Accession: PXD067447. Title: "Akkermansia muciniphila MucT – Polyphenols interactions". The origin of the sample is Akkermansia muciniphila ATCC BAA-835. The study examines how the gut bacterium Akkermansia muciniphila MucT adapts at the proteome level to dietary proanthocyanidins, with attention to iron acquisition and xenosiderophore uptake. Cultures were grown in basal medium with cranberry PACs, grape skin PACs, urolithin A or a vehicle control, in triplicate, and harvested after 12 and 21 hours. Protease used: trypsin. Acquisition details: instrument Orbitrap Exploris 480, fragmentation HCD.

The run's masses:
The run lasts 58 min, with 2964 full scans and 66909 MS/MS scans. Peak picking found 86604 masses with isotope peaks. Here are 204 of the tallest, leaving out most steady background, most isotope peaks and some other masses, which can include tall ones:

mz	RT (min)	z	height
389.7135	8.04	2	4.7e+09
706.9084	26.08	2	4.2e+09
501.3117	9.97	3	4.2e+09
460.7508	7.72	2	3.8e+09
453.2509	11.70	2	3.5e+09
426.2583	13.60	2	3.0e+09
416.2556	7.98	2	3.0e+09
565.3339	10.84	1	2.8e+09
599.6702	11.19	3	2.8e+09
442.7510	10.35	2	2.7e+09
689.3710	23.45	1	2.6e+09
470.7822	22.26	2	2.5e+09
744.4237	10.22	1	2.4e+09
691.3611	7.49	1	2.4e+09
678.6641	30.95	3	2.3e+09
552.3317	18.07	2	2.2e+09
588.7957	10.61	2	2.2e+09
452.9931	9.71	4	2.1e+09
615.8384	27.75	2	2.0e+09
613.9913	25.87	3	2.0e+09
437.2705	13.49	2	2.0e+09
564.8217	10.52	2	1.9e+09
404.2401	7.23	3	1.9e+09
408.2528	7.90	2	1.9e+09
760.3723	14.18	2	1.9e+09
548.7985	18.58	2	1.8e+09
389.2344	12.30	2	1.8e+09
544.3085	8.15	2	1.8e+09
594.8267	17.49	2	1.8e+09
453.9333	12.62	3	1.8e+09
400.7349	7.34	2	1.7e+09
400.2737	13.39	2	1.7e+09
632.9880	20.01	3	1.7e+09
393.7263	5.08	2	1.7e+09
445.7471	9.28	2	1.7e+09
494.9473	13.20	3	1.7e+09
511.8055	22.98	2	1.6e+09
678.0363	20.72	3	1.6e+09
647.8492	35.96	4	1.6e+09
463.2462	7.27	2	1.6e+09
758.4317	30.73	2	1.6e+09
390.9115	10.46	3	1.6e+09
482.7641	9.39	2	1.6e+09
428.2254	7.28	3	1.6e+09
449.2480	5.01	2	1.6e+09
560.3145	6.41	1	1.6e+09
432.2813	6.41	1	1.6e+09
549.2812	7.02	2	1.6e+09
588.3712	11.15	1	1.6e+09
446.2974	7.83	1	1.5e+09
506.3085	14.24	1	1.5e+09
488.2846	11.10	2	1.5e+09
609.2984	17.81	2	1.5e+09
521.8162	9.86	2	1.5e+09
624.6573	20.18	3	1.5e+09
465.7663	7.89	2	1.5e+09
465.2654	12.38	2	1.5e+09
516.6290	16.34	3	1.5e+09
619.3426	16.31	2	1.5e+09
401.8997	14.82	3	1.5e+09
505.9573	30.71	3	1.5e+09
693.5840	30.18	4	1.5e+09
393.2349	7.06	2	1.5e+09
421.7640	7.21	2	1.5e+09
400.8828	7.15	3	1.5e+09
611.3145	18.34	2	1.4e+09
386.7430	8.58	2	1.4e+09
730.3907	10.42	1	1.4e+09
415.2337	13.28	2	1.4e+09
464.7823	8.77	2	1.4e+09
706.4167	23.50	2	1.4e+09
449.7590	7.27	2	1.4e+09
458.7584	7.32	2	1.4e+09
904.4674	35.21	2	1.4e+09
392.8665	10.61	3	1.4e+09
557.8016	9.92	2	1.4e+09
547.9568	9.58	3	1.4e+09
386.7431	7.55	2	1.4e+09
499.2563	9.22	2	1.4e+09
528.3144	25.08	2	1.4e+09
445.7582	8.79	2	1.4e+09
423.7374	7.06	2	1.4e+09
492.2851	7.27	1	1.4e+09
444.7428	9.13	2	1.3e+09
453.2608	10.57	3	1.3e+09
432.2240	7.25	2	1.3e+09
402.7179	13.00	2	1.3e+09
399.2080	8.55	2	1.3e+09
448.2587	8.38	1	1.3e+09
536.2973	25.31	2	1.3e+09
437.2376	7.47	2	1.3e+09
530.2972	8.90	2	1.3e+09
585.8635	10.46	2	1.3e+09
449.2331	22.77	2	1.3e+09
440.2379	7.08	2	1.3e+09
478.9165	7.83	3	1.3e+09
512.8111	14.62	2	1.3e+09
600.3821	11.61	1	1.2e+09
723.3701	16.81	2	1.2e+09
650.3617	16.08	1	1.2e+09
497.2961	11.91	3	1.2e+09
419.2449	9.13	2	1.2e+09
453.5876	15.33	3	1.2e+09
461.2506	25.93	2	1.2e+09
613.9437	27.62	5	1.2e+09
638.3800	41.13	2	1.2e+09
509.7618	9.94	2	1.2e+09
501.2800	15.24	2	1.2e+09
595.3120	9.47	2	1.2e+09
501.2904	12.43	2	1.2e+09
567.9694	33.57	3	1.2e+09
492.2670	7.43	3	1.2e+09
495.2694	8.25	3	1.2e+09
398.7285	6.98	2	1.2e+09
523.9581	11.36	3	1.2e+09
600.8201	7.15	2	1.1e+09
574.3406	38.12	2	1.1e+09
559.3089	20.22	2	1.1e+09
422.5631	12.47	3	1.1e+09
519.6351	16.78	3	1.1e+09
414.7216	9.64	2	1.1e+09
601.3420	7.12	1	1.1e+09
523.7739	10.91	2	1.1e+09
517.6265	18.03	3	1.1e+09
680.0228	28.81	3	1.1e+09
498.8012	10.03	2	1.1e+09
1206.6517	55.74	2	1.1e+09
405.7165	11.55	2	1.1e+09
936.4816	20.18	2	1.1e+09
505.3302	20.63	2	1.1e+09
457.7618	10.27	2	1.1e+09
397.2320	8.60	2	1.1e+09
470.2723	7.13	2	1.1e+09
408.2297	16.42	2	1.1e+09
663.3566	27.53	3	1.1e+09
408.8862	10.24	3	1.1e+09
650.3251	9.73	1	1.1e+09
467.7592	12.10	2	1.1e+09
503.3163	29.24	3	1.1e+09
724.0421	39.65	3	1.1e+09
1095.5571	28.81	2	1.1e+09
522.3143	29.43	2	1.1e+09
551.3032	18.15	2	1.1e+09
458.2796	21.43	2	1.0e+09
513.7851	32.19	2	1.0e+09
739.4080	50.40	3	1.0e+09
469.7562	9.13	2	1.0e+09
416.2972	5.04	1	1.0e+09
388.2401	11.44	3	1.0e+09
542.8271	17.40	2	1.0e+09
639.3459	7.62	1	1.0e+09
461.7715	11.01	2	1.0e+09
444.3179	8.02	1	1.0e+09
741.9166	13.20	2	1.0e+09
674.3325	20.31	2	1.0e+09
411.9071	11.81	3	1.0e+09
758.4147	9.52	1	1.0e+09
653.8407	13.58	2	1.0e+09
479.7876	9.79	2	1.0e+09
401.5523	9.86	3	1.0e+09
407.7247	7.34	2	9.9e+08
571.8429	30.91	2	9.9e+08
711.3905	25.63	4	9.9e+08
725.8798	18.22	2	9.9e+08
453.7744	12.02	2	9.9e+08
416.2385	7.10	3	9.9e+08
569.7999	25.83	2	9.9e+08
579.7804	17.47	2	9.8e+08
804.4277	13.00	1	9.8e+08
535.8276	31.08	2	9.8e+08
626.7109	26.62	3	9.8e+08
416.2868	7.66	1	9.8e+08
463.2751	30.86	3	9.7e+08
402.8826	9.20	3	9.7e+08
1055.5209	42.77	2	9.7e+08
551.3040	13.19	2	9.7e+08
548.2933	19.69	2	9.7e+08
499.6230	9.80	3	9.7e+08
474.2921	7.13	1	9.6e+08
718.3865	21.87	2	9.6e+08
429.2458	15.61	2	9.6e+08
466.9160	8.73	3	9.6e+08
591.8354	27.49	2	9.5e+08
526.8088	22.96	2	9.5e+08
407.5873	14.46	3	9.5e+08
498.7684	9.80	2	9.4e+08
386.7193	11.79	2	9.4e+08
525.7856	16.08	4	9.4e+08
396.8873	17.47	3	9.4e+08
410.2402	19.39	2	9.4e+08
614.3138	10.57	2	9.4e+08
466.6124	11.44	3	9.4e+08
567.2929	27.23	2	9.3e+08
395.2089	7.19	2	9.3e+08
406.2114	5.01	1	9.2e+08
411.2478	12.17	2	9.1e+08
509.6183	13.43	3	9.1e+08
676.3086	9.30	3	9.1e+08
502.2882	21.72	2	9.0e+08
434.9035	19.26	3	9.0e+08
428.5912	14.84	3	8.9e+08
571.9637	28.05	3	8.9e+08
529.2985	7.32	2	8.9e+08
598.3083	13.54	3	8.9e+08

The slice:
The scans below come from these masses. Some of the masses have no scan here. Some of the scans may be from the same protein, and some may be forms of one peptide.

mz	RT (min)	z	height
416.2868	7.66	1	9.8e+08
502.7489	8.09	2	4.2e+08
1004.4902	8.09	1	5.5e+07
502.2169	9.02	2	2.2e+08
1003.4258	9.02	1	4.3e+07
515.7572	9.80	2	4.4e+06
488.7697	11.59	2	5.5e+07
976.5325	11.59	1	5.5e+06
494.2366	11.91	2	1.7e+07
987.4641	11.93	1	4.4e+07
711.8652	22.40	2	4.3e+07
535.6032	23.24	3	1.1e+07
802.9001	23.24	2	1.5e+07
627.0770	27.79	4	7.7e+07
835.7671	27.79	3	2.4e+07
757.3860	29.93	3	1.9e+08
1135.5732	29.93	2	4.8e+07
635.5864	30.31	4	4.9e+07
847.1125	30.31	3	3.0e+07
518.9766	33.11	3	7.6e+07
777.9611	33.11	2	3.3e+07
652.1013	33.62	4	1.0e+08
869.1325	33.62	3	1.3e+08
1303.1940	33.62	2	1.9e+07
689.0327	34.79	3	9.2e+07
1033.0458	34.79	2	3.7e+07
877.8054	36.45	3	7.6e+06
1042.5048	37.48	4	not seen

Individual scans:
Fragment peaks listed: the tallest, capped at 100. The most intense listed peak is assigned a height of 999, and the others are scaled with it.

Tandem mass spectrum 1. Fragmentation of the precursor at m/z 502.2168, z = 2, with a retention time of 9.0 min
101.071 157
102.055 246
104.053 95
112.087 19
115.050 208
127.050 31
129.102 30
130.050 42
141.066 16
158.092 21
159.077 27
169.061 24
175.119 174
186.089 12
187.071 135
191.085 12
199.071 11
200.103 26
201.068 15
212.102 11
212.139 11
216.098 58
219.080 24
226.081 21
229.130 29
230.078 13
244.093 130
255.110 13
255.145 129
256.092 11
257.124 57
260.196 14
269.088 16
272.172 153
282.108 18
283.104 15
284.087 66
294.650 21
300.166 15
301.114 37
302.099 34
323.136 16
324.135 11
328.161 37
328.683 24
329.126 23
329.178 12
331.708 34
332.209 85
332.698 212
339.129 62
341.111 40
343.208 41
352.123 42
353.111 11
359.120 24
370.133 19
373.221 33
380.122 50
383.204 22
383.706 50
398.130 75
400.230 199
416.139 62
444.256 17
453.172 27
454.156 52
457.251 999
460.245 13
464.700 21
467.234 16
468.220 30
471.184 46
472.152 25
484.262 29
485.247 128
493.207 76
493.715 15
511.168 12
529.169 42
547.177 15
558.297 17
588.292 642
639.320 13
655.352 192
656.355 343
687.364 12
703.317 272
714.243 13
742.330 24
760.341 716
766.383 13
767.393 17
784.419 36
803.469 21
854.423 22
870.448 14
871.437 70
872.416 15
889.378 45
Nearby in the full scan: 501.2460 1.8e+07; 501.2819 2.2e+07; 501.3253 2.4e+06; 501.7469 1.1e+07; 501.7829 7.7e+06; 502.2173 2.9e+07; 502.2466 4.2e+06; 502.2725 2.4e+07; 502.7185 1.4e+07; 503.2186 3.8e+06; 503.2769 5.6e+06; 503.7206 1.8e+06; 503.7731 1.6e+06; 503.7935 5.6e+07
Annotation: 175.119 = y1, 272.172 = y2, 343.208 = y3, 400.230 = y4, 457.251 = y5, 229.130 = y5++, 588.292 = y6, 294.650 = y6++, 703.317 = y7, 760.341 = y8, 889.378 = y9, 115.050 = b2, 244.093 = b3, 301.114 = b4, 416.139 = b5, 547.177 = b6, 158.092 = y1-NH3, 255.145 = y2-NH3, 383.204 = y4-NH3, 742.330 = y8-H2O, 464.700 = y10-H2O++, 226.081 = b3-H2O, 283.104 = b4-H2O, 398.130 = b5-H2O, 529.169 = b6-H2O, 216.098 = a3, 493.207 = precursor-H2O++, 159.077 = int(GE-CO), 169.061 = int(GE-H2O), 186.089 = int(GGA), 187.071 = int(GE), 284.087 = int(EGD-H2O), 302.099 = int(EGD), 359.120 = int(GEGD), 102.055 = imm(E), 104.053 = imm(M), 112.087 = imm(R-NH3)
Potential peptides:
1) GGEGDMGGAPR (prob. 99%)
Protein: Single-stranded DNA-binding protein (Amuc_1863, B2UN66)
Further peaks fit a co-eluting peptide: MSQPNAPTR, charge 2, m/z 501.25; its peaks: 219.080 = b2, 373.221 = y3, 444.256 = y4, 558.297 = y5, 655.352 = y6, 870.448 = y8

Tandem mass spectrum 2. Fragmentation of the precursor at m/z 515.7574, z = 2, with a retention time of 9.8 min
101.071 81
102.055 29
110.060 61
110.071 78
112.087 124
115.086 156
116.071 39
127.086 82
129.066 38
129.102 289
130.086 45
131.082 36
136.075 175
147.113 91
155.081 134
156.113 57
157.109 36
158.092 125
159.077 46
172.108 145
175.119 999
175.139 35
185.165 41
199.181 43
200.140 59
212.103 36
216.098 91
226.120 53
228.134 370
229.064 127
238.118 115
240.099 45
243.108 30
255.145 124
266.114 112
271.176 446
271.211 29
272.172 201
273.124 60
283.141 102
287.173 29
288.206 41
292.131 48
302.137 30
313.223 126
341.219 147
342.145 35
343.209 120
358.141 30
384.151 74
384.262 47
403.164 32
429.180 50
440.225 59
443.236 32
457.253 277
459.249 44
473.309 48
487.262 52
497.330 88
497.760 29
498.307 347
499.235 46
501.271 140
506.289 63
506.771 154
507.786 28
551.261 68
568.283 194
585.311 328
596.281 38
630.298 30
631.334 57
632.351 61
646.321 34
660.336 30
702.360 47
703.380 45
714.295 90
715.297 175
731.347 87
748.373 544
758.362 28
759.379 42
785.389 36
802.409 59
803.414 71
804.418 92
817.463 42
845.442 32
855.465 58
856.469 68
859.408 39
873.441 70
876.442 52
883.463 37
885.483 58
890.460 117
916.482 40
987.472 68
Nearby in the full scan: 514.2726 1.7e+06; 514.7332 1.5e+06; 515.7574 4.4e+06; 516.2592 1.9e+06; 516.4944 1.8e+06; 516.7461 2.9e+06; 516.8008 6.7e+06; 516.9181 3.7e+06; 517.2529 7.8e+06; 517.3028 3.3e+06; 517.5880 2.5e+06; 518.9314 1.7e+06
Annotation: 175.119 = y1, 272.172 = y2, 343.209 = y3, 457.253 = y4, 585.311 = y5, 748.373 = y6, 876.442 = y7, 155.081 = b1, 283.141 = b2, 157.109 = y1-H2O, 158.092 = y1-NH3, 440.225 = y4-NH3, 568.283 = y5-NH3, 731.347 = y6-NH3, 859.408 = y7-NH3, 266.114 = b2-NH3, 429.180 = b3-NH3, 127.086 = a1, 255.145 = a2, 101.071 = imm(Q), 112.087 = imm(R-NH3), 136.075 = imm(Y)
Potential peptides:
1) [Delta:H(2)C(2)]-QQYQNAPR (prob. 90%)
Protein: Single-stranded DNA-binding protein (Amuc_1863, B2UN66)

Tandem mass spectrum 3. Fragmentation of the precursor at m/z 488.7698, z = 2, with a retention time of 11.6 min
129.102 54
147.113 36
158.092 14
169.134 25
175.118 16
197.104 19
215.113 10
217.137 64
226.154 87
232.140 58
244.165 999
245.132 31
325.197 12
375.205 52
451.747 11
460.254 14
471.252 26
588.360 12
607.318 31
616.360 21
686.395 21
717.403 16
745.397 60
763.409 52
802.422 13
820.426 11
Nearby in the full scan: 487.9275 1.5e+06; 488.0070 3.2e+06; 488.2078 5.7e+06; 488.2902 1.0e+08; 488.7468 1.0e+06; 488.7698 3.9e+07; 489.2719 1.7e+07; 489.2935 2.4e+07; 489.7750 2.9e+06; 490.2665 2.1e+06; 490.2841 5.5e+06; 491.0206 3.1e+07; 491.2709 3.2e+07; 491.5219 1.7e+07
Annotation: 175.118 = y1, 232.140 = y2, 460.254 = y4, 607.318 = y5, 763.409 = y7, 616.360 = b6, 745.397 = b7, 802.422 = b8, 158.092 = y1-NH3, 215.113 = y2-NH3, 451.747 = y8-NH3++, 197.104 = b2-NH3, 588.360 = a6, 717.403 = a7
Potential peptides:
1) GRGVFVEGR (prob. 99%)
Protein: Single-stranded DNA-binding protein (Amuc_1863, B2UN66)

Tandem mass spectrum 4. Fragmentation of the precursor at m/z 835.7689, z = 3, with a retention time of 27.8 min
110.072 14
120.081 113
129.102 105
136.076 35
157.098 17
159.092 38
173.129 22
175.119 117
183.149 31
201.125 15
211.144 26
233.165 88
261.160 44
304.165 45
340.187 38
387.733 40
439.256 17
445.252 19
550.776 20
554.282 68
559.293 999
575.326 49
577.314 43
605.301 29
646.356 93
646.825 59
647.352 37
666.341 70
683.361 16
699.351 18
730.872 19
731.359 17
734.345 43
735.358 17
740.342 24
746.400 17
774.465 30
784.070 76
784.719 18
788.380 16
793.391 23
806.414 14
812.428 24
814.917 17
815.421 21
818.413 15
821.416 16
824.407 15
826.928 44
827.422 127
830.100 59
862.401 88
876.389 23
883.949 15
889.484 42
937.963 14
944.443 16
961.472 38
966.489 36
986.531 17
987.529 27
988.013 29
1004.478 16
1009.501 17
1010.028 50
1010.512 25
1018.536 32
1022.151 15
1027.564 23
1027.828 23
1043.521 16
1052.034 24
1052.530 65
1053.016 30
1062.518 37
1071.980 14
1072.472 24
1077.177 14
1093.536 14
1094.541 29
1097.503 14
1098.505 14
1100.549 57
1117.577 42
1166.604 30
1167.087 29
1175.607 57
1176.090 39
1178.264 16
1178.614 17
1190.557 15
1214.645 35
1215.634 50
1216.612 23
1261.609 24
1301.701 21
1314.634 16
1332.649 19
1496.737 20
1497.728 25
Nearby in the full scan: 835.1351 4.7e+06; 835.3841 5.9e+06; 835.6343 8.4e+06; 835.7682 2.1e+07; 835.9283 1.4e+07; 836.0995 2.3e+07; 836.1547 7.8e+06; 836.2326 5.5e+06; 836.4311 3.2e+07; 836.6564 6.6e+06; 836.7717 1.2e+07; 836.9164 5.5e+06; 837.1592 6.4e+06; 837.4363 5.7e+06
Annotation: 175.119 = y1, 575.326 = y5, 646.356 = y6, 774.465 = y7, 387.733 = y7++, 889.484 = y8, 445.252 = y8++, 1018.536 = y9, 824.407 = y14++, 987.529 = y17++, 1052.034 = y18++, 157.098 = b2, 304.165 = b3, 986.531 = b9, 1214.645 = b11, 1301.701 = b12, 1009.501 = b18++, 1043.521 = y18-NH3++, 1166.604 = y20-NH3++, 1215.634 = y21-H2O++, 1093.536 = b20-NH3++, 129.102 = a2, 830.100 = precursor-NH3+++, 120.081 = imm(F), 159.092 = imm(W)
Potential peptides:
1) GVFVEGRLQLDSWEDKASGQKR (prob. 99%)
Protein: Single-stranded DNA-binding protein (Amuc_1863, B2UN66)

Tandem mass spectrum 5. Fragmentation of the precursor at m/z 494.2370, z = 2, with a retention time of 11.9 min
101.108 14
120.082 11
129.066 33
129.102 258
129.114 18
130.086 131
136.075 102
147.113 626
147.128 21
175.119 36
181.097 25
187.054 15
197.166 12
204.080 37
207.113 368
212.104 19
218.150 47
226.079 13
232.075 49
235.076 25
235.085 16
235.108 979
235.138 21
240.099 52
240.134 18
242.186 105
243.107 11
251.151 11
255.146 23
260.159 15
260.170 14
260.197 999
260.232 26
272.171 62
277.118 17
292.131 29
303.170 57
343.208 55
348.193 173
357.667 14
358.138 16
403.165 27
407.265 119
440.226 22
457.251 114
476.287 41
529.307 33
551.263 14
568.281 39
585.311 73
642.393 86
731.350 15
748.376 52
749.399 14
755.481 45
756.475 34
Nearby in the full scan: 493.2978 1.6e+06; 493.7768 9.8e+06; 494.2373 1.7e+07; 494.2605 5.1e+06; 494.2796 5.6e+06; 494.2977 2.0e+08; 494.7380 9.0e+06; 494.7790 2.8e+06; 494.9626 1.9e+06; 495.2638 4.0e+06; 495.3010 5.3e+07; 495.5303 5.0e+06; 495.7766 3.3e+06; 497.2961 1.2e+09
Against scan 2, the neutral mass is about 43.04 Da lighter. Shared peaks include scan 2's y1, y2, y3, y4, y5 and y6. Moved by the same mass: that scan's b2 to 240.099.
Annotation: 175.119 = y1, 272.171 = y2, 343.208 = y3, 457.251 = y4, 585.311 = y5, 748.376 = y6, 240.099 = b2, 403.165 = b3, 255.146 = y2-NH3, 440.226 = y4-NH3, 568.281 = y5-NH3, 731.350 = y6-NH3, 212.104 = a2, 129.114 = imm(R), 136.075 = imm(Y)
Potential peptides:
1) [Gln->pyro-Glu]-QQYQNAPR (prob. 90%)
Protein: Single-stranded DNA-binding protein (Amuc_1863, B2UN66)

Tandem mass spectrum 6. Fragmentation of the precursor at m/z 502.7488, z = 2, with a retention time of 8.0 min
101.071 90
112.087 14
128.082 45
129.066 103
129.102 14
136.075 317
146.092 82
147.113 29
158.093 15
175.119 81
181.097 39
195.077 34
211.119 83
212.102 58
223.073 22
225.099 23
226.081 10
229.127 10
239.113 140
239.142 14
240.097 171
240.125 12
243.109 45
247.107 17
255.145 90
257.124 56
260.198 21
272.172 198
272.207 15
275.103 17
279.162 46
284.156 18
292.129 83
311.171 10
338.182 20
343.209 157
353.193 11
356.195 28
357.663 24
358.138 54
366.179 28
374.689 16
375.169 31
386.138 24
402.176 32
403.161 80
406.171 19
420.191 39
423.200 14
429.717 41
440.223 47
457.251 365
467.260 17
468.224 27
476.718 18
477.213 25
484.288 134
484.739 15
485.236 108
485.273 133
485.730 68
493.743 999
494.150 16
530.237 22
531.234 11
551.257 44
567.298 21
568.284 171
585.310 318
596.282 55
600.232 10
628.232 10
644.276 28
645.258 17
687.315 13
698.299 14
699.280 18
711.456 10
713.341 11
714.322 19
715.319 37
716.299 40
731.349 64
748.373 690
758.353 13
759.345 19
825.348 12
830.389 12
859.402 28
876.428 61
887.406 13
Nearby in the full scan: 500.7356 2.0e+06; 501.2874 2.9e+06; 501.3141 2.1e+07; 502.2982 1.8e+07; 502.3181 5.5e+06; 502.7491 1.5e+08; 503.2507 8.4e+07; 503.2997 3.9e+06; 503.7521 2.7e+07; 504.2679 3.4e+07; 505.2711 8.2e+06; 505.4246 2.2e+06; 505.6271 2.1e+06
Against scan 5, the neutral mass is about 17.02 Da heavier. Recurring here: scan 5's y1, y2, y3, y4, y5 and y6. Shifted by that mass: scan 5's b2 to 257.124, b3 to 420.191.
Annotation: 175.119 = y1, 272.172 = y2, 343.209 = y3, 457.251 = y4, 229.127 = y4++, 585.310 = y5, 748.373 = y6, 374.689 = y6++, 876.428 = y7, 257.124 = b2, 420.191 = b3, 158.093 = y1-NH3, 255.145 = y2-NH3, 440.223 = y4-NH3, 568.284 = y5-NH3, 731.349 = y6-NH3, 366.179 = y6-NH3++, 859.402 = y7-NH3, 239.113 = b2-H2O, 240.097 = b2-NH3, 402.176 = b3-H2O, 403.161 = b3-NH3, 530.237 = b4-H2O, 644.276 = b5-H2O, 645.258 = b5-NH3, 715.319 = b6-H2O, 716.299 = b6-NH3, 101.071 = a1, 493.743 = precursor-H2O++, 243.109 = int(QN), 292.129 = int(QY), 406.171 = int(YQN), 112.087 = imm(R-NH3), 136.075 = imm(Y)
Potential peptides:
1) QQYQNAPR (prob. 99%)
Protein: Single-stranded DNA-binding protein (Amuc_1863, B2UN66)

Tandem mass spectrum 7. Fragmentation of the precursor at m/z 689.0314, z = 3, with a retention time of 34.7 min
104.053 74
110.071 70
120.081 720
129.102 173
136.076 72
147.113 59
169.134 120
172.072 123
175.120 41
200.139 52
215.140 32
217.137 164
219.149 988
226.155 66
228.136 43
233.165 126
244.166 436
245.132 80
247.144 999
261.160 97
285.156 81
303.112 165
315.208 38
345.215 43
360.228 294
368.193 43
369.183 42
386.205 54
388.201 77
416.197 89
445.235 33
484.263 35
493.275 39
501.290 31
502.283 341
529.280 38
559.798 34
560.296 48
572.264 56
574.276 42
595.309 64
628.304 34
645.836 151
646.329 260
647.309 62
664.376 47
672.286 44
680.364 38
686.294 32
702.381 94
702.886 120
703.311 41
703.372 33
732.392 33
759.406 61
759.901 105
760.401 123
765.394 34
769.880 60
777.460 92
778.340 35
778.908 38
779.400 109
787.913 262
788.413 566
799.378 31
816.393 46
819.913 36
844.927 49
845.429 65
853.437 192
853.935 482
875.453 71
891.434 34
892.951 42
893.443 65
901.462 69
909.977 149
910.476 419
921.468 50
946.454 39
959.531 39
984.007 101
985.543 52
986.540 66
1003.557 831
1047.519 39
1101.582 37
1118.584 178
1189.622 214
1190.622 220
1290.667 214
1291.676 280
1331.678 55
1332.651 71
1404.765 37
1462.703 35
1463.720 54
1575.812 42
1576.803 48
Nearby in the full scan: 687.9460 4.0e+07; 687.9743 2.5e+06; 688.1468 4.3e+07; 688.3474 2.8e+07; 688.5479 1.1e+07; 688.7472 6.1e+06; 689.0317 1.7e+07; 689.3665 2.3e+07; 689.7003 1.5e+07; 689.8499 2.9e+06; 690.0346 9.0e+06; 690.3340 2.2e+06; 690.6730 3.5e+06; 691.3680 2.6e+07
Annotation: 147.113 = y1, 244.166 = y2, 345.215 = y3, 664.376 = y5, 777.460 = y6, 1003.557 = y8, 502.283 = y8++, 1118.584 = y9, 559.798 = y9++, 1189.622 = y10, 595.309 = y10++, 1290.667 = y11, 645.836 = y11++, 702.381 = y12++, 759.406 = y13++, 787.913 = y14++, 853.437 = y15++, 909.977 = y16++, 247.144 = b2, 360.228 = b3, 129.102 = y1-H2O, 226.155 = y2-H2O, 985.543 = y8-H2O, 986.540 = y8-NH3, 493.275 = y8-H2O++, 778.908 = y14-H2O++, 844.927 = y15-NH3++, 901.462 = y16-NH3++, 219.149 = a2, 172.072 = int(GN), 200.139 = int(NL-CO), 215.140 = int(LT), 217.137 = int(LM-CO), 228.136 = int(NL), 233.165 = int(FL-CO), 245.132 = int(LM), 261.160 = int(FL), 285.156 = int(GNL), 303.112 = int(MGN), 386.205 = int(GNLT), 416.197 = int(LMGN), 760.401 = int(PELRYT), 104.053 = imm(M), 120.081 = imm(F), 136.076 = imm(Y), 702.886 = y12++ isotope, 759.901 = y13++ isotope, 845.429 = y15-NH3++ isotope, 1190.622 = y10 isotope, 1291.676 = y11 isotope
Potential peptides:
1) VFLMGNLTADPELRYTPK (prob. 99%)
Protein: Single-stranded DNA-binding protein (Amuc_1863, B2UN66)

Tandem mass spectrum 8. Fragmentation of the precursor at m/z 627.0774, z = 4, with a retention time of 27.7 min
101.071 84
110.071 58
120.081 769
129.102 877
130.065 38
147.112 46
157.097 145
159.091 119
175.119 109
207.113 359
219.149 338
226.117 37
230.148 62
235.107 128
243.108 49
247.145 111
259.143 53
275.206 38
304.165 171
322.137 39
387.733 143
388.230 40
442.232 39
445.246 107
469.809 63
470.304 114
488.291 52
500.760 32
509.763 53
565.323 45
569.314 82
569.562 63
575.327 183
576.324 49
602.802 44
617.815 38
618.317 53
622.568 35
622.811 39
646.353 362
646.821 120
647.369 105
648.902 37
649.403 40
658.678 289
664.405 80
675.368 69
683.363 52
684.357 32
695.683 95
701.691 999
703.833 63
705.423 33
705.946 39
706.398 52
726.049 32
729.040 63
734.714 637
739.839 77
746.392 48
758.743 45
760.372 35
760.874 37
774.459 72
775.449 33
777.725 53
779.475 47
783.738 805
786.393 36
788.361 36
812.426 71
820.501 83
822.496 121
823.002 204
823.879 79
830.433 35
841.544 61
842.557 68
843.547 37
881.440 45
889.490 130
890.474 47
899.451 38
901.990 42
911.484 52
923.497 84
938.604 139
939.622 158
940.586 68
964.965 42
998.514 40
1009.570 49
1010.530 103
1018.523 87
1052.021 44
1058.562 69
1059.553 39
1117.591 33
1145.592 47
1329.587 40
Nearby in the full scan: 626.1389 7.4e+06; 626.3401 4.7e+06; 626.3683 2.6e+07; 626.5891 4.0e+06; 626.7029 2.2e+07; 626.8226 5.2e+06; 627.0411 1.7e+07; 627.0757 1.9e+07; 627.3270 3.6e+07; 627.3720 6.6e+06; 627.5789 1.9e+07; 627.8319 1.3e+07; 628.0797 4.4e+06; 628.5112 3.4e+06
Same neutral mass as scan 4, in a different charge state and at about the same time. Shared peaks include that scan's y1, y5, y7, y7++, y8, y8++, y9 and y18++.
Annotation: 175.119 = y1, 488.291 = y4, 575.327 = y5, 774.459 = y7, 387.733 = y7++, 889.490 = y8, 445.246 = y8++, 1018.523 = y9, 509.763 = y9++, 602.802 = y10++, 703.833 = y12++, 760.372 = y13++, 658.678 = y17+++, 1052.021 = y18++, 701.691 = y18+++, 734.714 = y19+++, 783.738 = y20+++, 157.097 = b2, 304.165 = b3, 777.725 = b21+++, 500.760 = y9-H2O++, 129.102 = a2, 622.568 = precursor-H2O++++, 622.811 = precursor-NH3++++, 219.149 = int(VF-CO), 247.145 = int(VF), 101.071 = imm(Q), 120.081 = imm(F), 159.091 = imm(W), 760.874 = y13++ isotope
Potential peptides:
1) GVFVEGRLQLDSWEDKASGQKR (prob. 99%)
Protein: Single-stranded DNA-binding protein (Amuc_1863, B2UN66)

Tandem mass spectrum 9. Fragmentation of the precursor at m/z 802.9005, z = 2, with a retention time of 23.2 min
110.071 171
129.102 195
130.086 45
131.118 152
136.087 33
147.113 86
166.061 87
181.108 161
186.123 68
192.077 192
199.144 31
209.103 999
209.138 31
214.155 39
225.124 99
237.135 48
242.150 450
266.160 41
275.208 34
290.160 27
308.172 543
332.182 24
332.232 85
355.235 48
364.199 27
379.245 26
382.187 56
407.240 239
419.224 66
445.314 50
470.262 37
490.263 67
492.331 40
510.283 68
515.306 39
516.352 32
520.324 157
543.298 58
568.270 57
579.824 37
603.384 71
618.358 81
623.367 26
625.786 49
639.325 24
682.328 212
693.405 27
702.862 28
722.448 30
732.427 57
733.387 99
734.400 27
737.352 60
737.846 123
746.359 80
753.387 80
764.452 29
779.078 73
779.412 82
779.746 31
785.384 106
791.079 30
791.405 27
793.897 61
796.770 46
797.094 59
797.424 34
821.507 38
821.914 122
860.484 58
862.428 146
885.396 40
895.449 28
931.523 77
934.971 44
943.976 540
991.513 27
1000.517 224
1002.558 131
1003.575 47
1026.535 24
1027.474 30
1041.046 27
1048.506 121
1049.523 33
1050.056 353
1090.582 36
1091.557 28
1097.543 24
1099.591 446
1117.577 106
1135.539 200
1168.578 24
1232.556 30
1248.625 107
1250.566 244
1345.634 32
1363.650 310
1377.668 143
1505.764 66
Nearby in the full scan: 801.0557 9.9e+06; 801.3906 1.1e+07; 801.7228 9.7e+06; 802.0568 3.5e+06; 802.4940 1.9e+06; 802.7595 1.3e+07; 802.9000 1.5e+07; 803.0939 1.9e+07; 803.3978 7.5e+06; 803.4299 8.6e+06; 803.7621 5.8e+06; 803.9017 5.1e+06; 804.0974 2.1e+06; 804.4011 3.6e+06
Annotation: 147.113 = y1, 419.224 = y4, 490.263 = y5, 618.358 = y6, 733.387 = y7, 862.428 = y8, 1048.506 = y9, 1135.539 = y10, 568.270 = y10++, 1250.566 = y11, 625.786 = y11++, 1363.650 = y12, 682.328 = y12++, 746.359 = y13++, 242.150 = b2, 355.235 = b3, 470.262 = b4, 129.102 = y1-H2O, 130.086 = y1-NH3, 1232.556 = y11-H2O, 1345.634 = y12-H2O, 737.352 = y13-H2O++, 737.846 = y13-NH3++, 225.124 = b2-NH3, 214.155 = a2, 793.897 = precursor-H2O++
Potential peptides:
1) LQLDSWEDKASGQK (prob. 99%)
Protein: Single-stranded DNA-binding protein (Amuc_1863, B2UN66)
Further peaks fit a co-eluting peptide: AHVVLPFHKEMDAAQESALGKK, charge 3, m/z 802.76; its peaks: 209.103 = b2, 275.208 = y2, 308.172 = b3, 332.232 = y3, 407.240 = b4, 445.314 = y4, 516.352 = y5, 520.324 = b5, 603.384 = y6, 732.427 = y7, 764.452 = b7, 860.484 = y8, 931.523 = y9, 1002.558 = y10, 1248.625 = y12, 1377.668 = y13, 1505.764 = y14

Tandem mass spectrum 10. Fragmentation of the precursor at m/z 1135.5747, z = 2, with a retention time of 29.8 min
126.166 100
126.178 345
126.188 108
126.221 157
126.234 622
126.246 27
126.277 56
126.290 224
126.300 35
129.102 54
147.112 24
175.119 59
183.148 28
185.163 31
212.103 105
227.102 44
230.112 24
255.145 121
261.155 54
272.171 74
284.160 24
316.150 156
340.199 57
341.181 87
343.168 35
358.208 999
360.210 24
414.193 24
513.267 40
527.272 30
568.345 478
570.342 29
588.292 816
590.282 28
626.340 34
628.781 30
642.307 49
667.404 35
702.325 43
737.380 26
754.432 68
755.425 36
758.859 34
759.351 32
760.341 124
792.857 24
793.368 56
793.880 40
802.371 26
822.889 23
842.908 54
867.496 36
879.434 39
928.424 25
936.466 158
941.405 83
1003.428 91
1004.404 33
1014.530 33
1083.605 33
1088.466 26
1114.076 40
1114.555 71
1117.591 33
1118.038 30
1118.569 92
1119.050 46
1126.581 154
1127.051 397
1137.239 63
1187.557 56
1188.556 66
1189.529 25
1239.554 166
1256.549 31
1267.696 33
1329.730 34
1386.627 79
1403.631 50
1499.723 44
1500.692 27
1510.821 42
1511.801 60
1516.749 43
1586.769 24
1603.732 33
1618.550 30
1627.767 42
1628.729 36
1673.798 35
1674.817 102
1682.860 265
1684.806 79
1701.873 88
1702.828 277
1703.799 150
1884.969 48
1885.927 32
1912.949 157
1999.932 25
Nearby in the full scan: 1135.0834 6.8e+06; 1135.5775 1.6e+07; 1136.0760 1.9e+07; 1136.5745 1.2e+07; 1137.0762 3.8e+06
Relative to scan 1, the neutral mass is about 1266.72 Da heavier. The peaks in common include that scan's y1, y2, y6 and y8. Moved by the same mass: that scan's b3 to 1510.821 (b14 here), b5 to 1682.860 (b16 here).
Annotation: 175.119 = y1, 272.171 = y2, 588.292 = y6, 760.341 = y8, 1003.428 = y11, 1403.631 = y14, 702.325 = y14++, 1516.749 = y15, 758.859 = y15++, 822.889 = y16++, 879.434 = y17++, 936.466 = y18++, 513.267 = b5, 626.340 = b6, 867.496 = b8, 1267.696 = b11, 1510.821 = b14, 1682.860 = b16, 255.145 = y2-NH3, 1239.554 = y13-NH3, 1386.627 = y14-NH3, 1499.723 = y15-NH3, 1627.767 = y16-NH3, 737.380 = b7-NH3, 185.163 = a2, 1126.581 = precursor-H2O++, 1127.051 = precursor-NH3++
Potential peptides:
1) VIGENIQLFPRGGEGDMGGAPR (prob. 90%)
Protein: Single-stranded DNA-binding protein (Amuc_1863, B2UN66)

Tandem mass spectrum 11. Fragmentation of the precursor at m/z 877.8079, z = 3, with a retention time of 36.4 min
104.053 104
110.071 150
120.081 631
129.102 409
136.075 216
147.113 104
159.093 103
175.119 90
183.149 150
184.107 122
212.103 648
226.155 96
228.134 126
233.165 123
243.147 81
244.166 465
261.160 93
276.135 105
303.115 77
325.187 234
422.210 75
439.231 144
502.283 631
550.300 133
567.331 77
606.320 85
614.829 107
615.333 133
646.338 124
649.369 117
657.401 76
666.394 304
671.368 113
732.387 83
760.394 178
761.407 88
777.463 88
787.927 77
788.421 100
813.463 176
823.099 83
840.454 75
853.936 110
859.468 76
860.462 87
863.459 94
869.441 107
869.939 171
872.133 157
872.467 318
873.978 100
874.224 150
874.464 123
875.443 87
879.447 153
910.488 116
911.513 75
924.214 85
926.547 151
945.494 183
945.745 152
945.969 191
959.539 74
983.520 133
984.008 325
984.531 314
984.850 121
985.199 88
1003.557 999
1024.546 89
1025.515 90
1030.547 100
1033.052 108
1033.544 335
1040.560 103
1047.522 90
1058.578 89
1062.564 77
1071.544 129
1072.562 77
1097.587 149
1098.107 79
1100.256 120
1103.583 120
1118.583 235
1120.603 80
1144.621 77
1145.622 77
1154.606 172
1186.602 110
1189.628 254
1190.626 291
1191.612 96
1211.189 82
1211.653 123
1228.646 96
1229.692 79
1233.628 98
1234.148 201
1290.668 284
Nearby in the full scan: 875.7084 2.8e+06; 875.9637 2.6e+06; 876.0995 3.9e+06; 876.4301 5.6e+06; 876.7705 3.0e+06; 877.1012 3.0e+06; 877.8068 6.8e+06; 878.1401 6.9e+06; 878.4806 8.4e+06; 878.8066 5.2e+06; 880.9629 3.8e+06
Compared with scan 7, the neutral mass is about 566.33 Da heavier. Shared peaks include that scan's y1, y2, y6, y8, y8++, y9, y10 and y11. Shifted by that mass: scan 7's b2 to 813.463 (b7 here), b3 to 926.547 (b8 here).
Annotation: 147.113 = y1, 244.166 = y2, 777.463 = y6, 1003.557 = y8, 502.283 = y8++, 1118.583 = y9, 1189.628 = y10, 1290.668 = y11, 983.520 = y17++, 1033.052 = y18++, 212.103 = b2, 325.187 = b3, 439.231 = b4, 567.331 = b5, 666.394 = b6, 813.463 = b7, 926.547 = b8, 1228.646 = b11, 614.829 = b11++, 671.368 = b12++, 863.459 = b16++, 1062.564 = b19++, 129.102 = y1-H2O, 226.155 = y2-H2O, 550.300 = b5-NH3, 649.369 = b6-NH3, 1040.560 = b9-NH3, 1097.587 = b10-NH3, 606.320 = b11-NH3++, 1234.148 = b22-H2O++, 184.107 = a2, 872.133 = precursor-NH3+++, 228.134 = int(NL), 233.165 = int(FL-CO), 243.147 = int(NK), 261.160 = int(FL), 104.053 = imm(M), 120.081 = imm(F), 136.075 = imm(Y), 615.333 = b11++ isotope, 872.467 = precursor-NH3+++ isotope, 1190.626 = y10 isotope
Potential peptides:
1) [Delta:H(2)C(2)]-ANLNKVFLMGNLTADPELRYTPK (prob. 85%)
Protein: Single-stranded DNA-binding protein (Amuc_1863, B2UN66)

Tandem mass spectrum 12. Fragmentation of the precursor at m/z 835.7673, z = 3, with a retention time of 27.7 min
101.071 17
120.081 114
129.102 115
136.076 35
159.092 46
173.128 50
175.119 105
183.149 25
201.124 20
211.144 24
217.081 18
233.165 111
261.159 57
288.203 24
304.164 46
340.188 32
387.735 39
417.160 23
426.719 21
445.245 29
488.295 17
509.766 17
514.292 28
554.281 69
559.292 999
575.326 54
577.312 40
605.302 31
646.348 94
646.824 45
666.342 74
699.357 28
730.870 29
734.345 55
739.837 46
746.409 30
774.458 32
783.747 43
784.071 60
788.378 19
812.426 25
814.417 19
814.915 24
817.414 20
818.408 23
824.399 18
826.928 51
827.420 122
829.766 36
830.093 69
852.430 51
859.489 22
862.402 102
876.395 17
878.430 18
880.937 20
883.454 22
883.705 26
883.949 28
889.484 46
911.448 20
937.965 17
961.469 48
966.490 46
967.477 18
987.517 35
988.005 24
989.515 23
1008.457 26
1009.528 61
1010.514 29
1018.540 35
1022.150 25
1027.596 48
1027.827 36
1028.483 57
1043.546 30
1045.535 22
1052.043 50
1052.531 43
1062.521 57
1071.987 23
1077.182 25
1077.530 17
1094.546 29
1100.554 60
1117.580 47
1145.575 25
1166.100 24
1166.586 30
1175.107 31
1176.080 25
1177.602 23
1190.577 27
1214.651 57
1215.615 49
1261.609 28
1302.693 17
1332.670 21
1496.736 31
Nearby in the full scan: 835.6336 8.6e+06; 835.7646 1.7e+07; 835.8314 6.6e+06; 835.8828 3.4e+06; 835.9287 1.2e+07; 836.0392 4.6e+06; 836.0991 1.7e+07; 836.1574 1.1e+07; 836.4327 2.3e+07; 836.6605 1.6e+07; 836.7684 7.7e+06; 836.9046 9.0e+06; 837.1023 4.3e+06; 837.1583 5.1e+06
The same neutral mass as scan 8, at another charge and at about the same time. The peaks in common include that scan's y5, y7, y7++, y8, y8++, y9, y9++ and y18++.
Annotation: 175.119 = y1, 488.295 = y4, 575.326 = y5, 774.458 = y7, 387.735 = y7++, 889.484 = y8, 445.245 = y8++, 1018.540 = y9, 509.766 = y9++, 824.399 = y14++, 880.937 = y15++, 987.517 = y17++, 1052.043 = y18++, 1175.107 = y20++, 304.164 = b3, 1214.651 = b11, 1166.100 = b21++, 1166.586 = y20-NH3++, 1215.615 = y21-H2O++, 129.102 = a2, 829.766 = precursor-H2O+++, 830.093 = precursor-NH3+++, 101.071 = imm(Q), 120.081 = imm(F), 159.092 = imm(W)
Potential peptides:
1) GVFVEGRLQLDSWEDKASGQKR (prob. 99%)
Protein: Single-stranded DNA-binding protein (Amuc_1863, B2UN66)

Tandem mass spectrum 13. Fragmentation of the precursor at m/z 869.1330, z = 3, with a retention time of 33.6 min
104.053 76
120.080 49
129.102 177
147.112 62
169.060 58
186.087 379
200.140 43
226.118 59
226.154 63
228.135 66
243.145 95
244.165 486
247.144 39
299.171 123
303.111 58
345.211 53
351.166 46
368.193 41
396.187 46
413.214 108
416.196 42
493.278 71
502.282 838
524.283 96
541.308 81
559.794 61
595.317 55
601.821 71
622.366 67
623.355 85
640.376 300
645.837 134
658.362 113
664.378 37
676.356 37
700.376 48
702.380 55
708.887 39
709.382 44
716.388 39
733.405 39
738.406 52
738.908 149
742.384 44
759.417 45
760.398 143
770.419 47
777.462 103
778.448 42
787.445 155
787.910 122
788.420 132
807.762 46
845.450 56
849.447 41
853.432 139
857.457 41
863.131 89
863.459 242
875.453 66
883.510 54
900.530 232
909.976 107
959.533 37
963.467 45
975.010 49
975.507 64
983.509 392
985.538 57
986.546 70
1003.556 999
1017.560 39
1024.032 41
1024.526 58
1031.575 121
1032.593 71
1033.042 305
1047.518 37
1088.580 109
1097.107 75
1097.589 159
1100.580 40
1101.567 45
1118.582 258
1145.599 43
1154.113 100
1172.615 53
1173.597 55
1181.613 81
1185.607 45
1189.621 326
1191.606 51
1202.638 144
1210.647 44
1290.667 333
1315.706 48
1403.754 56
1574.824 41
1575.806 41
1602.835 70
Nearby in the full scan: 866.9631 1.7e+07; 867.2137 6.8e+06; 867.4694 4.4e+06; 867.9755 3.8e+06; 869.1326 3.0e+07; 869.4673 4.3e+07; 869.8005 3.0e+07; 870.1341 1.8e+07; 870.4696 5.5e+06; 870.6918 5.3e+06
Against scan 11, the neutral mass is about 26.02 Da lighter. The peaks in common include scan 11's y6, y8, y8++, y9, y10, y11, y17++ and y18++. Shifted by that mass: that scan's b3 to 299.171, b4 to 413.214, b5 to 541.308, b6 to 640.376, b7 to 787.445.
Annotation: 147.112 = y1, 244.165 = y2, 345.211 = y3, 664.378 = y5, 777.462 = y6, 1003.556 = y8, 502.282 = y8++, 1118.582 = y9, 559.794 = y9++, 1189.621 = y10, 595.317 = y10++, 1290.667 = y11, 645.837 = y11++, 1403.754 = y12, 702.380 = y12++, 1574.824 = y14, 787.910 = y14++, 853.432 = y15++, 909.976 = y16++, 983.509 = y17++, 1033.042 = y18++, 1154.113 = y20++, 1210.647 = y21++, 845.450 = y22+++, 186.087 = b2, 299.171 = b3, 413.214 = b4, 541.308 = b5, 640.376 = b6, 787.445 = b7, 900.530 = b8, 1031.575 = b9, 1202.638 = b11, 601.821 = b11++, 1315.706 = b12, 658.362 = b12++, 708.887 = b13++, 1602.835 = b15, 1181.613 = b21++, 129.102 = y1-H2O, 226.154 = y2-H2O, 985.538 = y8-H2O, 493.278 = y8-H2O++, 1100.580 = y9-H2O, 1101.567 = y9-NH3, 1024.032 = y18-H2O++, 1024.526 = y18-NH3++, 1145.599 = y20-NH3++, 169.060 = b2-NH3, 396.187 = b4-NH3, 524.283 = b5-NH3, 622.366 = b6-H2O, 623.355 = b6-NH3, 770.419 = b7-NH3, 883.510 = b8-NH3, 1185.607 = b11-NH3, 700.376 = b13-NH3++, 863.131 = precursor-H2O+++, 863.459 = precursor-NH3+++, 200.140 = int(NL-CO), 228.135 = int(NL), 243.145 = int(NK), 247.144 = int(VF), 303.111 = int(MGN), 416.196 = int(LMGN), 760.398 = int(PELRYT), 104.053 = imm(M), 120.080 = imm(F), 986.546 = y8-H2O isotope
Potential peptides:
1) ANLNKVFLMGNLTADPELRYTPK (prob. 99%)
Protein: Single-stranded DNA-binding protein (Amuc_1863, B2UN66)

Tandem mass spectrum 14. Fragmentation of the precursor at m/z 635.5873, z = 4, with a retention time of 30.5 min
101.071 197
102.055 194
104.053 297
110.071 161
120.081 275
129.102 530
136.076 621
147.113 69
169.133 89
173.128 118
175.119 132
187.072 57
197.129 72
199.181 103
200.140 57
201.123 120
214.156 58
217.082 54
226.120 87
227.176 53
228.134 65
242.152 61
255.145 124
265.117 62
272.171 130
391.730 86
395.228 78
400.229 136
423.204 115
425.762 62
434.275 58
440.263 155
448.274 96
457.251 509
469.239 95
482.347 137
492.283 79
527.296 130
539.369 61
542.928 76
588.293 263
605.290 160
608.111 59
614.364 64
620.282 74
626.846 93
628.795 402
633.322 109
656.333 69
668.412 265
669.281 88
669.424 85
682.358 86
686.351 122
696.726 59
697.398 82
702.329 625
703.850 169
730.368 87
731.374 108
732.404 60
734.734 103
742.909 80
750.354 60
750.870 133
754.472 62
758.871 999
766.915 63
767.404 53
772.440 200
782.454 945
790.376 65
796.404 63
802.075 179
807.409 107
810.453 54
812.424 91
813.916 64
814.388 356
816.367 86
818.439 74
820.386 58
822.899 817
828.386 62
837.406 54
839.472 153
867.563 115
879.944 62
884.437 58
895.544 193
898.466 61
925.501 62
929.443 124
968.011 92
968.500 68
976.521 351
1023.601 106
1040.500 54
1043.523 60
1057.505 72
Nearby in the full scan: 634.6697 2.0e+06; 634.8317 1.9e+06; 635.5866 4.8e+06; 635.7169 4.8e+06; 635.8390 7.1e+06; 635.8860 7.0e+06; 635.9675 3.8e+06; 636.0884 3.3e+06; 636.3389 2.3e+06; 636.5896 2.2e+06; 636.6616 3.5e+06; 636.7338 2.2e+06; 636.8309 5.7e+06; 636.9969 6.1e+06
Against scan 10, the neutral mass is about 269.19 Da heavier. The peaks in common include scan 10's y1, y2, y6, y14++, y15++ and y16++. Moved by the same mass: scan 10's b5 to 782.454 (b7 here), b6 to 895.544 (b8 here).
Annotation: 175.119 = y1, 272.171 = y2, 400.229 = y4, 457.251 = y5, 588.293 = y6, 628.795 = y13++, 702.329 = y14++, 758.871 = y15++, 822.899 = y16++, 482.347 = b4, 539.369 = b5, 668.412 = b6, 782.454 = b7, 391.730 = b7++, 895.544 = b8, 448.274 = b8++, 1023.601 = b9, 976.521 = b18++, 255.145 = y2-NH3, 620.282 = y13-NH3++, 750.354 = y15-NH3++, 814.388 = y16-NH3++, 968.011 = b18-NH3++, 187.072 = int(GE), 200.140 = int(NI-CO), 214.156 = int(IQ-CO), 226.120 = int(GAP), 228.134 = int(NI), 242.152 = int(IQ), 101.071 = imm(Q), 102.055 = imm(E), 104.053 = imm(M), 120.081 = imm(F)
Potential peptides:
1) LRVIGENIQLFPRGGEGDMGGAPR (prob. 99%)
Protein: Single-stranded DNA-binding protein (Amuc_1863, B2UN66)

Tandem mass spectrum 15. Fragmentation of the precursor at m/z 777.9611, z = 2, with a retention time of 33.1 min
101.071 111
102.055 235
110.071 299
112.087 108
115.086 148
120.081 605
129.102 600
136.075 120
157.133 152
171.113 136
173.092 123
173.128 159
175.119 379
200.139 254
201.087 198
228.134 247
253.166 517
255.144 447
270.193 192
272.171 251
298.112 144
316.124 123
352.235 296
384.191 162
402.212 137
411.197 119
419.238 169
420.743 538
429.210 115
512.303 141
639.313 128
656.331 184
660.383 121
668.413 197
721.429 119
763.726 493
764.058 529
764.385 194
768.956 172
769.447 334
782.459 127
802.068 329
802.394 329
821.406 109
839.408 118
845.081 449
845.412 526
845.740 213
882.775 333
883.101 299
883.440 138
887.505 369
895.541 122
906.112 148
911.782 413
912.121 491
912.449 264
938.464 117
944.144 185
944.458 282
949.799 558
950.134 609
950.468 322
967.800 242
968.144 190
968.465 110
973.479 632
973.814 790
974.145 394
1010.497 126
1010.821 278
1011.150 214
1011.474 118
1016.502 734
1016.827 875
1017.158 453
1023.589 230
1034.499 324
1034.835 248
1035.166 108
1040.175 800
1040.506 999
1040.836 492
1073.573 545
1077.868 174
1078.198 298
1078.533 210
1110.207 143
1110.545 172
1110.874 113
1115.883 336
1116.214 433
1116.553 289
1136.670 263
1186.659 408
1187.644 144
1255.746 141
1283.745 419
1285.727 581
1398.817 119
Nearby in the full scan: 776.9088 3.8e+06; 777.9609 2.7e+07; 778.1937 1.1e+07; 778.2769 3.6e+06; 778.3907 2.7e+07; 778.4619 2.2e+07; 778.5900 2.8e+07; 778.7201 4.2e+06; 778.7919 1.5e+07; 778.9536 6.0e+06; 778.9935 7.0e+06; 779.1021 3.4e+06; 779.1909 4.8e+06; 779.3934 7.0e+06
Compared with scan 14, the neutral mass is about 984.41 Da lighter. Shared peaks include that scan's b6, b7, b8, b9, y1 and y2.
Annotation: 175.119 = y1, 272.171 = y2, 419.238 = y3, 660.383 = y5, 887.505 = y7, 1073.573 = y9, 1186.659 = y10, 1285.727 = y11, 721.429 = y12++, 270.193 = b2, 668.413 = b6, 782.459 = b7, 895.541 = b8, 1023.589 = b9, 512.303 = b9++, 1136.670 = b10, 1283.745 = b11, 255.144 = y2-NH3, 402.212 = y3-NH3, 253.166 = b2-NH3, 352.235 = b3-NH3, 1255.746 = a11, 768.956 = precursor-H2O++, 769.447 = precursor-NH3++, 101.071 = imm(Q), 102.055 = imm(E), 112.087 = imm(R-NH3), 120.081 = imm(F)
Potential peptides:
1) LRVIGENIQLFPR (prob. 99%)
Protein: Single-stranded DNA-binding protein (Amuc_1863, B2UN66)

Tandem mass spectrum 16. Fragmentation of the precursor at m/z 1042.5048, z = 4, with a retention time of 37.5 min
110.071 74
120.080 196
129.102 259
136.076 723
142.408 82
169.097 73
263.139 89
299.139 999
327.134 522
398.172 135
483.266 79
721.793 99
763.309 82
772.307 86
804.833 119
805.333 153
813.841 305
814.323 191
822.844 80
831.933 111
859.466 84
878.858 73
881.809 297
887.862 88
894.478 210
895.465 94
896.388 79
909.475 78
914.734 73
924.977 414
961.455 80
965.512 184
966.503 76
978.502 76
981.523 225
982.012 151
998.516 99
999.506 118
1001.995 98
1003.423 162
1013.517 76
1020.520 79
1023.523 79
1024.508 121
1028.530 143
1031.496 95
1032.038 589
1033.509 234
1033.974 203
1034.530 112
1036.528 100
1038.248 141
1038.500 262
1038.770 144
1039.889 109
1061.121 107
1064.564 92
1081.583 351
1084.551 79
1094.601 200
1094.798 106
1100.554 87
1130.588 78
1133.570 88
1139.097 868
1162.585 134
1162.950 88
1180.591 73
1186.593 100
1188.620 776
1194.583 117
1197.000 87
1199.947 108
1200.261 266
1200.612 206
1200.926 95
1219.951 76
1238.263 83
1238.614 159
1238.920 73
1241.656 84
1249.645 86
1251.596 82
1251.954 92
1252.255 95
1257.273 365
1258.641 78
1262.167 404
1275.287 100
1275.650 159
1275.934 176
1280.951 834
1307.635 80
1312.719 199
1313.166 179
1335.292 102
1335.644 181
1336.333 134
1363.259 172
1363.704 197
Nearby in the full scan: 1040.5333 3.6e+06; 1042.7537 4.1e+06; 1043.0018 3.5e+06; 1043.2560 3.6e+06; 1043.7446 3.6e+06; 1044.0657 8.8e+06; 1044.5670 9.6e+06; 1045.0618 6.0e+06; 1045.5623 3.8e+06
Annotation: 894.478 = y8, 965.512 = y9, 483.266 = y9++, 1064.564 = y10, 831.933 = y15++, 924.977 = y16++, 981.523 = y17++, 1032.038 = y18++, 1081.583 = y19++, 1139.097 = y20++, 1188.620 = y21++, 1262.167 = y22++, 1199.947 = y31+++, 1238.263 = y32+++, 1257.273 = y33+++, 1280.951 = y34+++, 1335.292 = y35+++, 327.134 = b2, 398.172 = b3, 721.793 = b12++, 772.307 = b13++, 822.844 = b14++, 896.388 = b15++, 1003.423 = b17++, 1023.523 = y18-NH3++, 1130.588 = y20-NH3++, 763.309 = b13-H2O++, 813.841 = b14-H2O++, 814.323 = b14-NH3++, 887.862 = b15-NH3++, 299.139 = a2, 1038.248 = precursor-NH3++++, 120.080 = imm(F), 136.076 = imm(Y), 1038.500 = precursor-NH3++++ isotope
Potential peptides:
1) YYAGDNSERQEETTFVDVTLWNRQAEVAGNYLSKGR (prob. 99%)
Protein: Single-stranded DNA-binding protein (Amuc_1863, B2UN66)

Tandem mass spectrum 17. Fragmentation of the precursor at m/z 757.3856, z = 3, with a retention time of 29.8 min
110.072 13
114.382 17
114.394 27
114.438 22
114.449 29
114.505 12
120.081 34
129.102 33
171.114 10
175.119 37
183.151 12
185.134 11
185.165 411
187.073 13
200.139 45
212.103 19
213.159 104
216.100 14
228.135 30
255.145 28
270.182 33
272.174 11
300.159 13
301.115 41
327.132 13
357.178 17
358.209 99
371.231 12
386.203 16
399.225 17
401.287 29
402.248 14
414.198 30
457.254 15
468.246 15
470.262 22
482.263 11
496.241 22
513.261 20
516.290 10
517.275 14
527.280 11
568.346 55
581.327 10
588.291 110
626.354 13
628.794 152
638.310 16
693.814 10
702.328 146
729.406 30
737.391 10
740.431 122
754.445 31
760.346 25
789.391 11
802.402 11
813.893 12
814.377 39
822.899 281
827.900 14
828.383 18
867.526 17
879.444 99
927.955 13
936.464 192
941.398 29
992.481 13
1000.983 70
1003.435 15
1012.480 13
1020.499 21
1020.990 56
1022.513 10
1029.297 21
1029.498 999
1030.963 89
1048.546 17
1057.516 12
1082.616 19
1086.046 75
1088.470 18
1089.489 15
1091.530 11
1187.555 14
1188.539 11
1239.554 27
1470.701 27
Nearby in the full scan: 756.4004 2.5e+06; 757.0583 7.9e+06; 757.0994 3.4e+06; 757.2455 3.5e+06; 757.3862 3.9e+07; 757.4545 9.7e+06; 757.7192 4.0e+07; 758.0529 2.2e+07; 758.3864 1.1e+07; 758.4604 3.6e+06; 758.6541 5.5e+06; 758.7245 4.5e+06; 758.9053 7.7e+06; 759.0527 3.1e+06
Same neutral mass as scan 10, in a different charge state and at about the same time. Recurring here: that scan's y2, y6, y8, y11, y14++, y16++, y17++ and y18++.
Annotation: 175.119 = y1, 272.174 = y2, 457.254 = y5, 588.291 = y6, 760.346 = y8, 1003.435 = y11, 628.794 = y13++, 702.328 = y14++, 822.899 = y16++, 879.444 = y17++, 936.464 = y18++, 1000.983 = y19++, 1029.498 = y20++, 1086.046 = y21++, 213.159 = b2, 270.182 = b3, 399.225 = b4, 513.261 = b5, 626.354 = b6, 255.145 = y2-NH3, 1239.554 = y13-NH3, 693.814 = y14-NH3++, 813.893 = y16-H2O++, 814.377 = y16-NH3++, 927.955 = y18-NH3++, 992.481 = y19-NH3++, 1020.499 = y20-H2O++, 1020.990 = y20-NH3++, 496.241 = b5-NH3, 737.391 = b7-NH3, 185.165 = a2, 371.231 = a4, 171.114 = int(IG), 187.073 = int(GE), 200.139 = int(NI-CO), 228.135 = int(NI), 300.159 = int(IGE), 301.115 = int(GEN), 357.178 = int(ENI), 414.198 = int(IGEN), 120.081 = imm(F)
Potential peptides:
1) VIGENIQLFPRGGEGDMGGAPR (prob. 99%)
Protein: Single-stranded DNA-binding protein (Amuc_1863, B2UN66)

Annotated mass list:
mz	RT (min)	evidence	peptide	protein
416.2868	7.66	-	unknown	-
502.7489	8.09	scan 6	QQYQNAPR	Single-stranded DNA-binding protein (B2UN66)
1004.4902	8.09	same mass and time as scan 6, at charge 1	QQYQNAPR	Single-stranded DNA-binding protein (B2UN66)
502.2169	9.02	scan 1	GGEGDMGGAPR	Single-stranded DNA-binding protein (B2UN66)
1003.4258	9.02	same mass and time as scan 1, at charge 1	GGEGDMGGAPR	Single-stranded DNA-binding protein (B2UN66)
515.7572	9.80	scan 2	[Delta:H(2)C(2)]-QQYQNAPR	Single-stranded DNA-binding protein (B2UN66)
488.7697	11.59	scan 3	GRGVFVEGR	Single-stranded DNA-binding protein (B2UN66)
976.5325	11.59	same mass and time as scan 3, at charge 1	GRGVFVEGR	Single-stranded DNA-binding protein (B2UN66)
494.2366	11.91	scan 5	[Gln->pyro-Glu]-QQYQNAPR	Single-stranded DNA-binding protein (B2UN66)
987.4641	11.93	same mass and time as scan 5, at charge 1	[Gln->pyro-Glu]-QQYQNAPR	Single-stranded DNA-binding protein (B2UN66)
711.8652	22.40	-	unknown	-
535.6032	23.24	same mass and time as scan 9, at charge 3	LQLDSWEDKASGQK	Single-stranded DNA-binding protein (B2UN66)
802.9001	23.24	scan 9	LQLDSWEDKASGQK	Single-stranded DNA-binding protein (B2UN66)
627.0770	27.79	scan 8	GVFVEGRLQLDSWEDKASGQKR	Single-stranded DNA-binding protein (B2UN66)
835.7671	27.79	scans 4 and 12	GVFVEGRLQLDSWEDKASGQKR	Single-stranded DNA-binding protein (B2UN66)
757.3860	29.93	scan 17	VIGENIQLFPRGGEGDMGGAPR	Single-stranded DNA-binding protein (B2UN66)
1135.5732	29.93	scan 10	VIGENIQLFPRGGEGDMGGAPR	Single-stranded DNA-binding protein (B2UN66)
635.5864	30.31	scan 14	LRVIGENIQLFPRGGEGDMGGAPR	Single-stranded DNA-binding protein (B2UN66)
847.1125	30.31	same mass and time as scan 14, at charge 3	LRVIGENIQLFPRGGEGDMGGAPR	Single-stranded DNA-binding protein (B2UN66)
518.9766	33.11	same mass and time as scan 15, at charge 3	LRVIGENIQLFPR	Single-stranded DNA-binding protein (B2UN66)
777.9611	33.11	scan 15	LRVIGENIQLFPR	Single-stranded DNA-binding protein (B2UN66)
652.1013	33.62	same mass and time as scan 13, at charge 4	ANLNKVFLMGNLTADPELRYTPK	Single-stranded DNA-binding protein (B2UN66)
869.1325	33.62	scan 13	ANLNKVFLMGNLTADPELRYTPK	Single-stranded DNA-binding protein (B2UN66)
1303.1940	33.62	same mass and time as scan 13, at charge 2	ANLNKVFLMGNLTADPELRYTPK	Single-stranded DNA-binding protein (B2UN66)
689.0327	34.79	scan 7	VFLMGNLTADPELRYTPK	Single-stranded DNA-binding protein (B2UN66)
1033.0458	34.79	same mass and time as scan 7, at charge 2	VFLMGNLTADPELRYTPK	Single-stranded DNA-binding protein (B2UN66)
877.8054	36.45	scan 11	[Delta:H(2)C(2)]-ANLNKVFLMGNLTADPELRYTPK	Single-stranded DNA-binding protein (B2UN66)
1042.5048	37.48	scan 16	YYAGDNSERQEETTFVDVTLWNRQAEVAGNYLSKGR	Single-stranded DNA-binding protein (B2UN66)

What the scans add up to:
- Scans 1, 2, 3, 4, 5, 6, 7, 8, 9, 10, 11, 12, 13, 14, 15, 16 and 17: 11 peptides of Single-stranded DNA-binding protein (Amuc_1863, B2UN66). These scans cover residues 2-24, 38-95 and 98-129 of its 166 residues.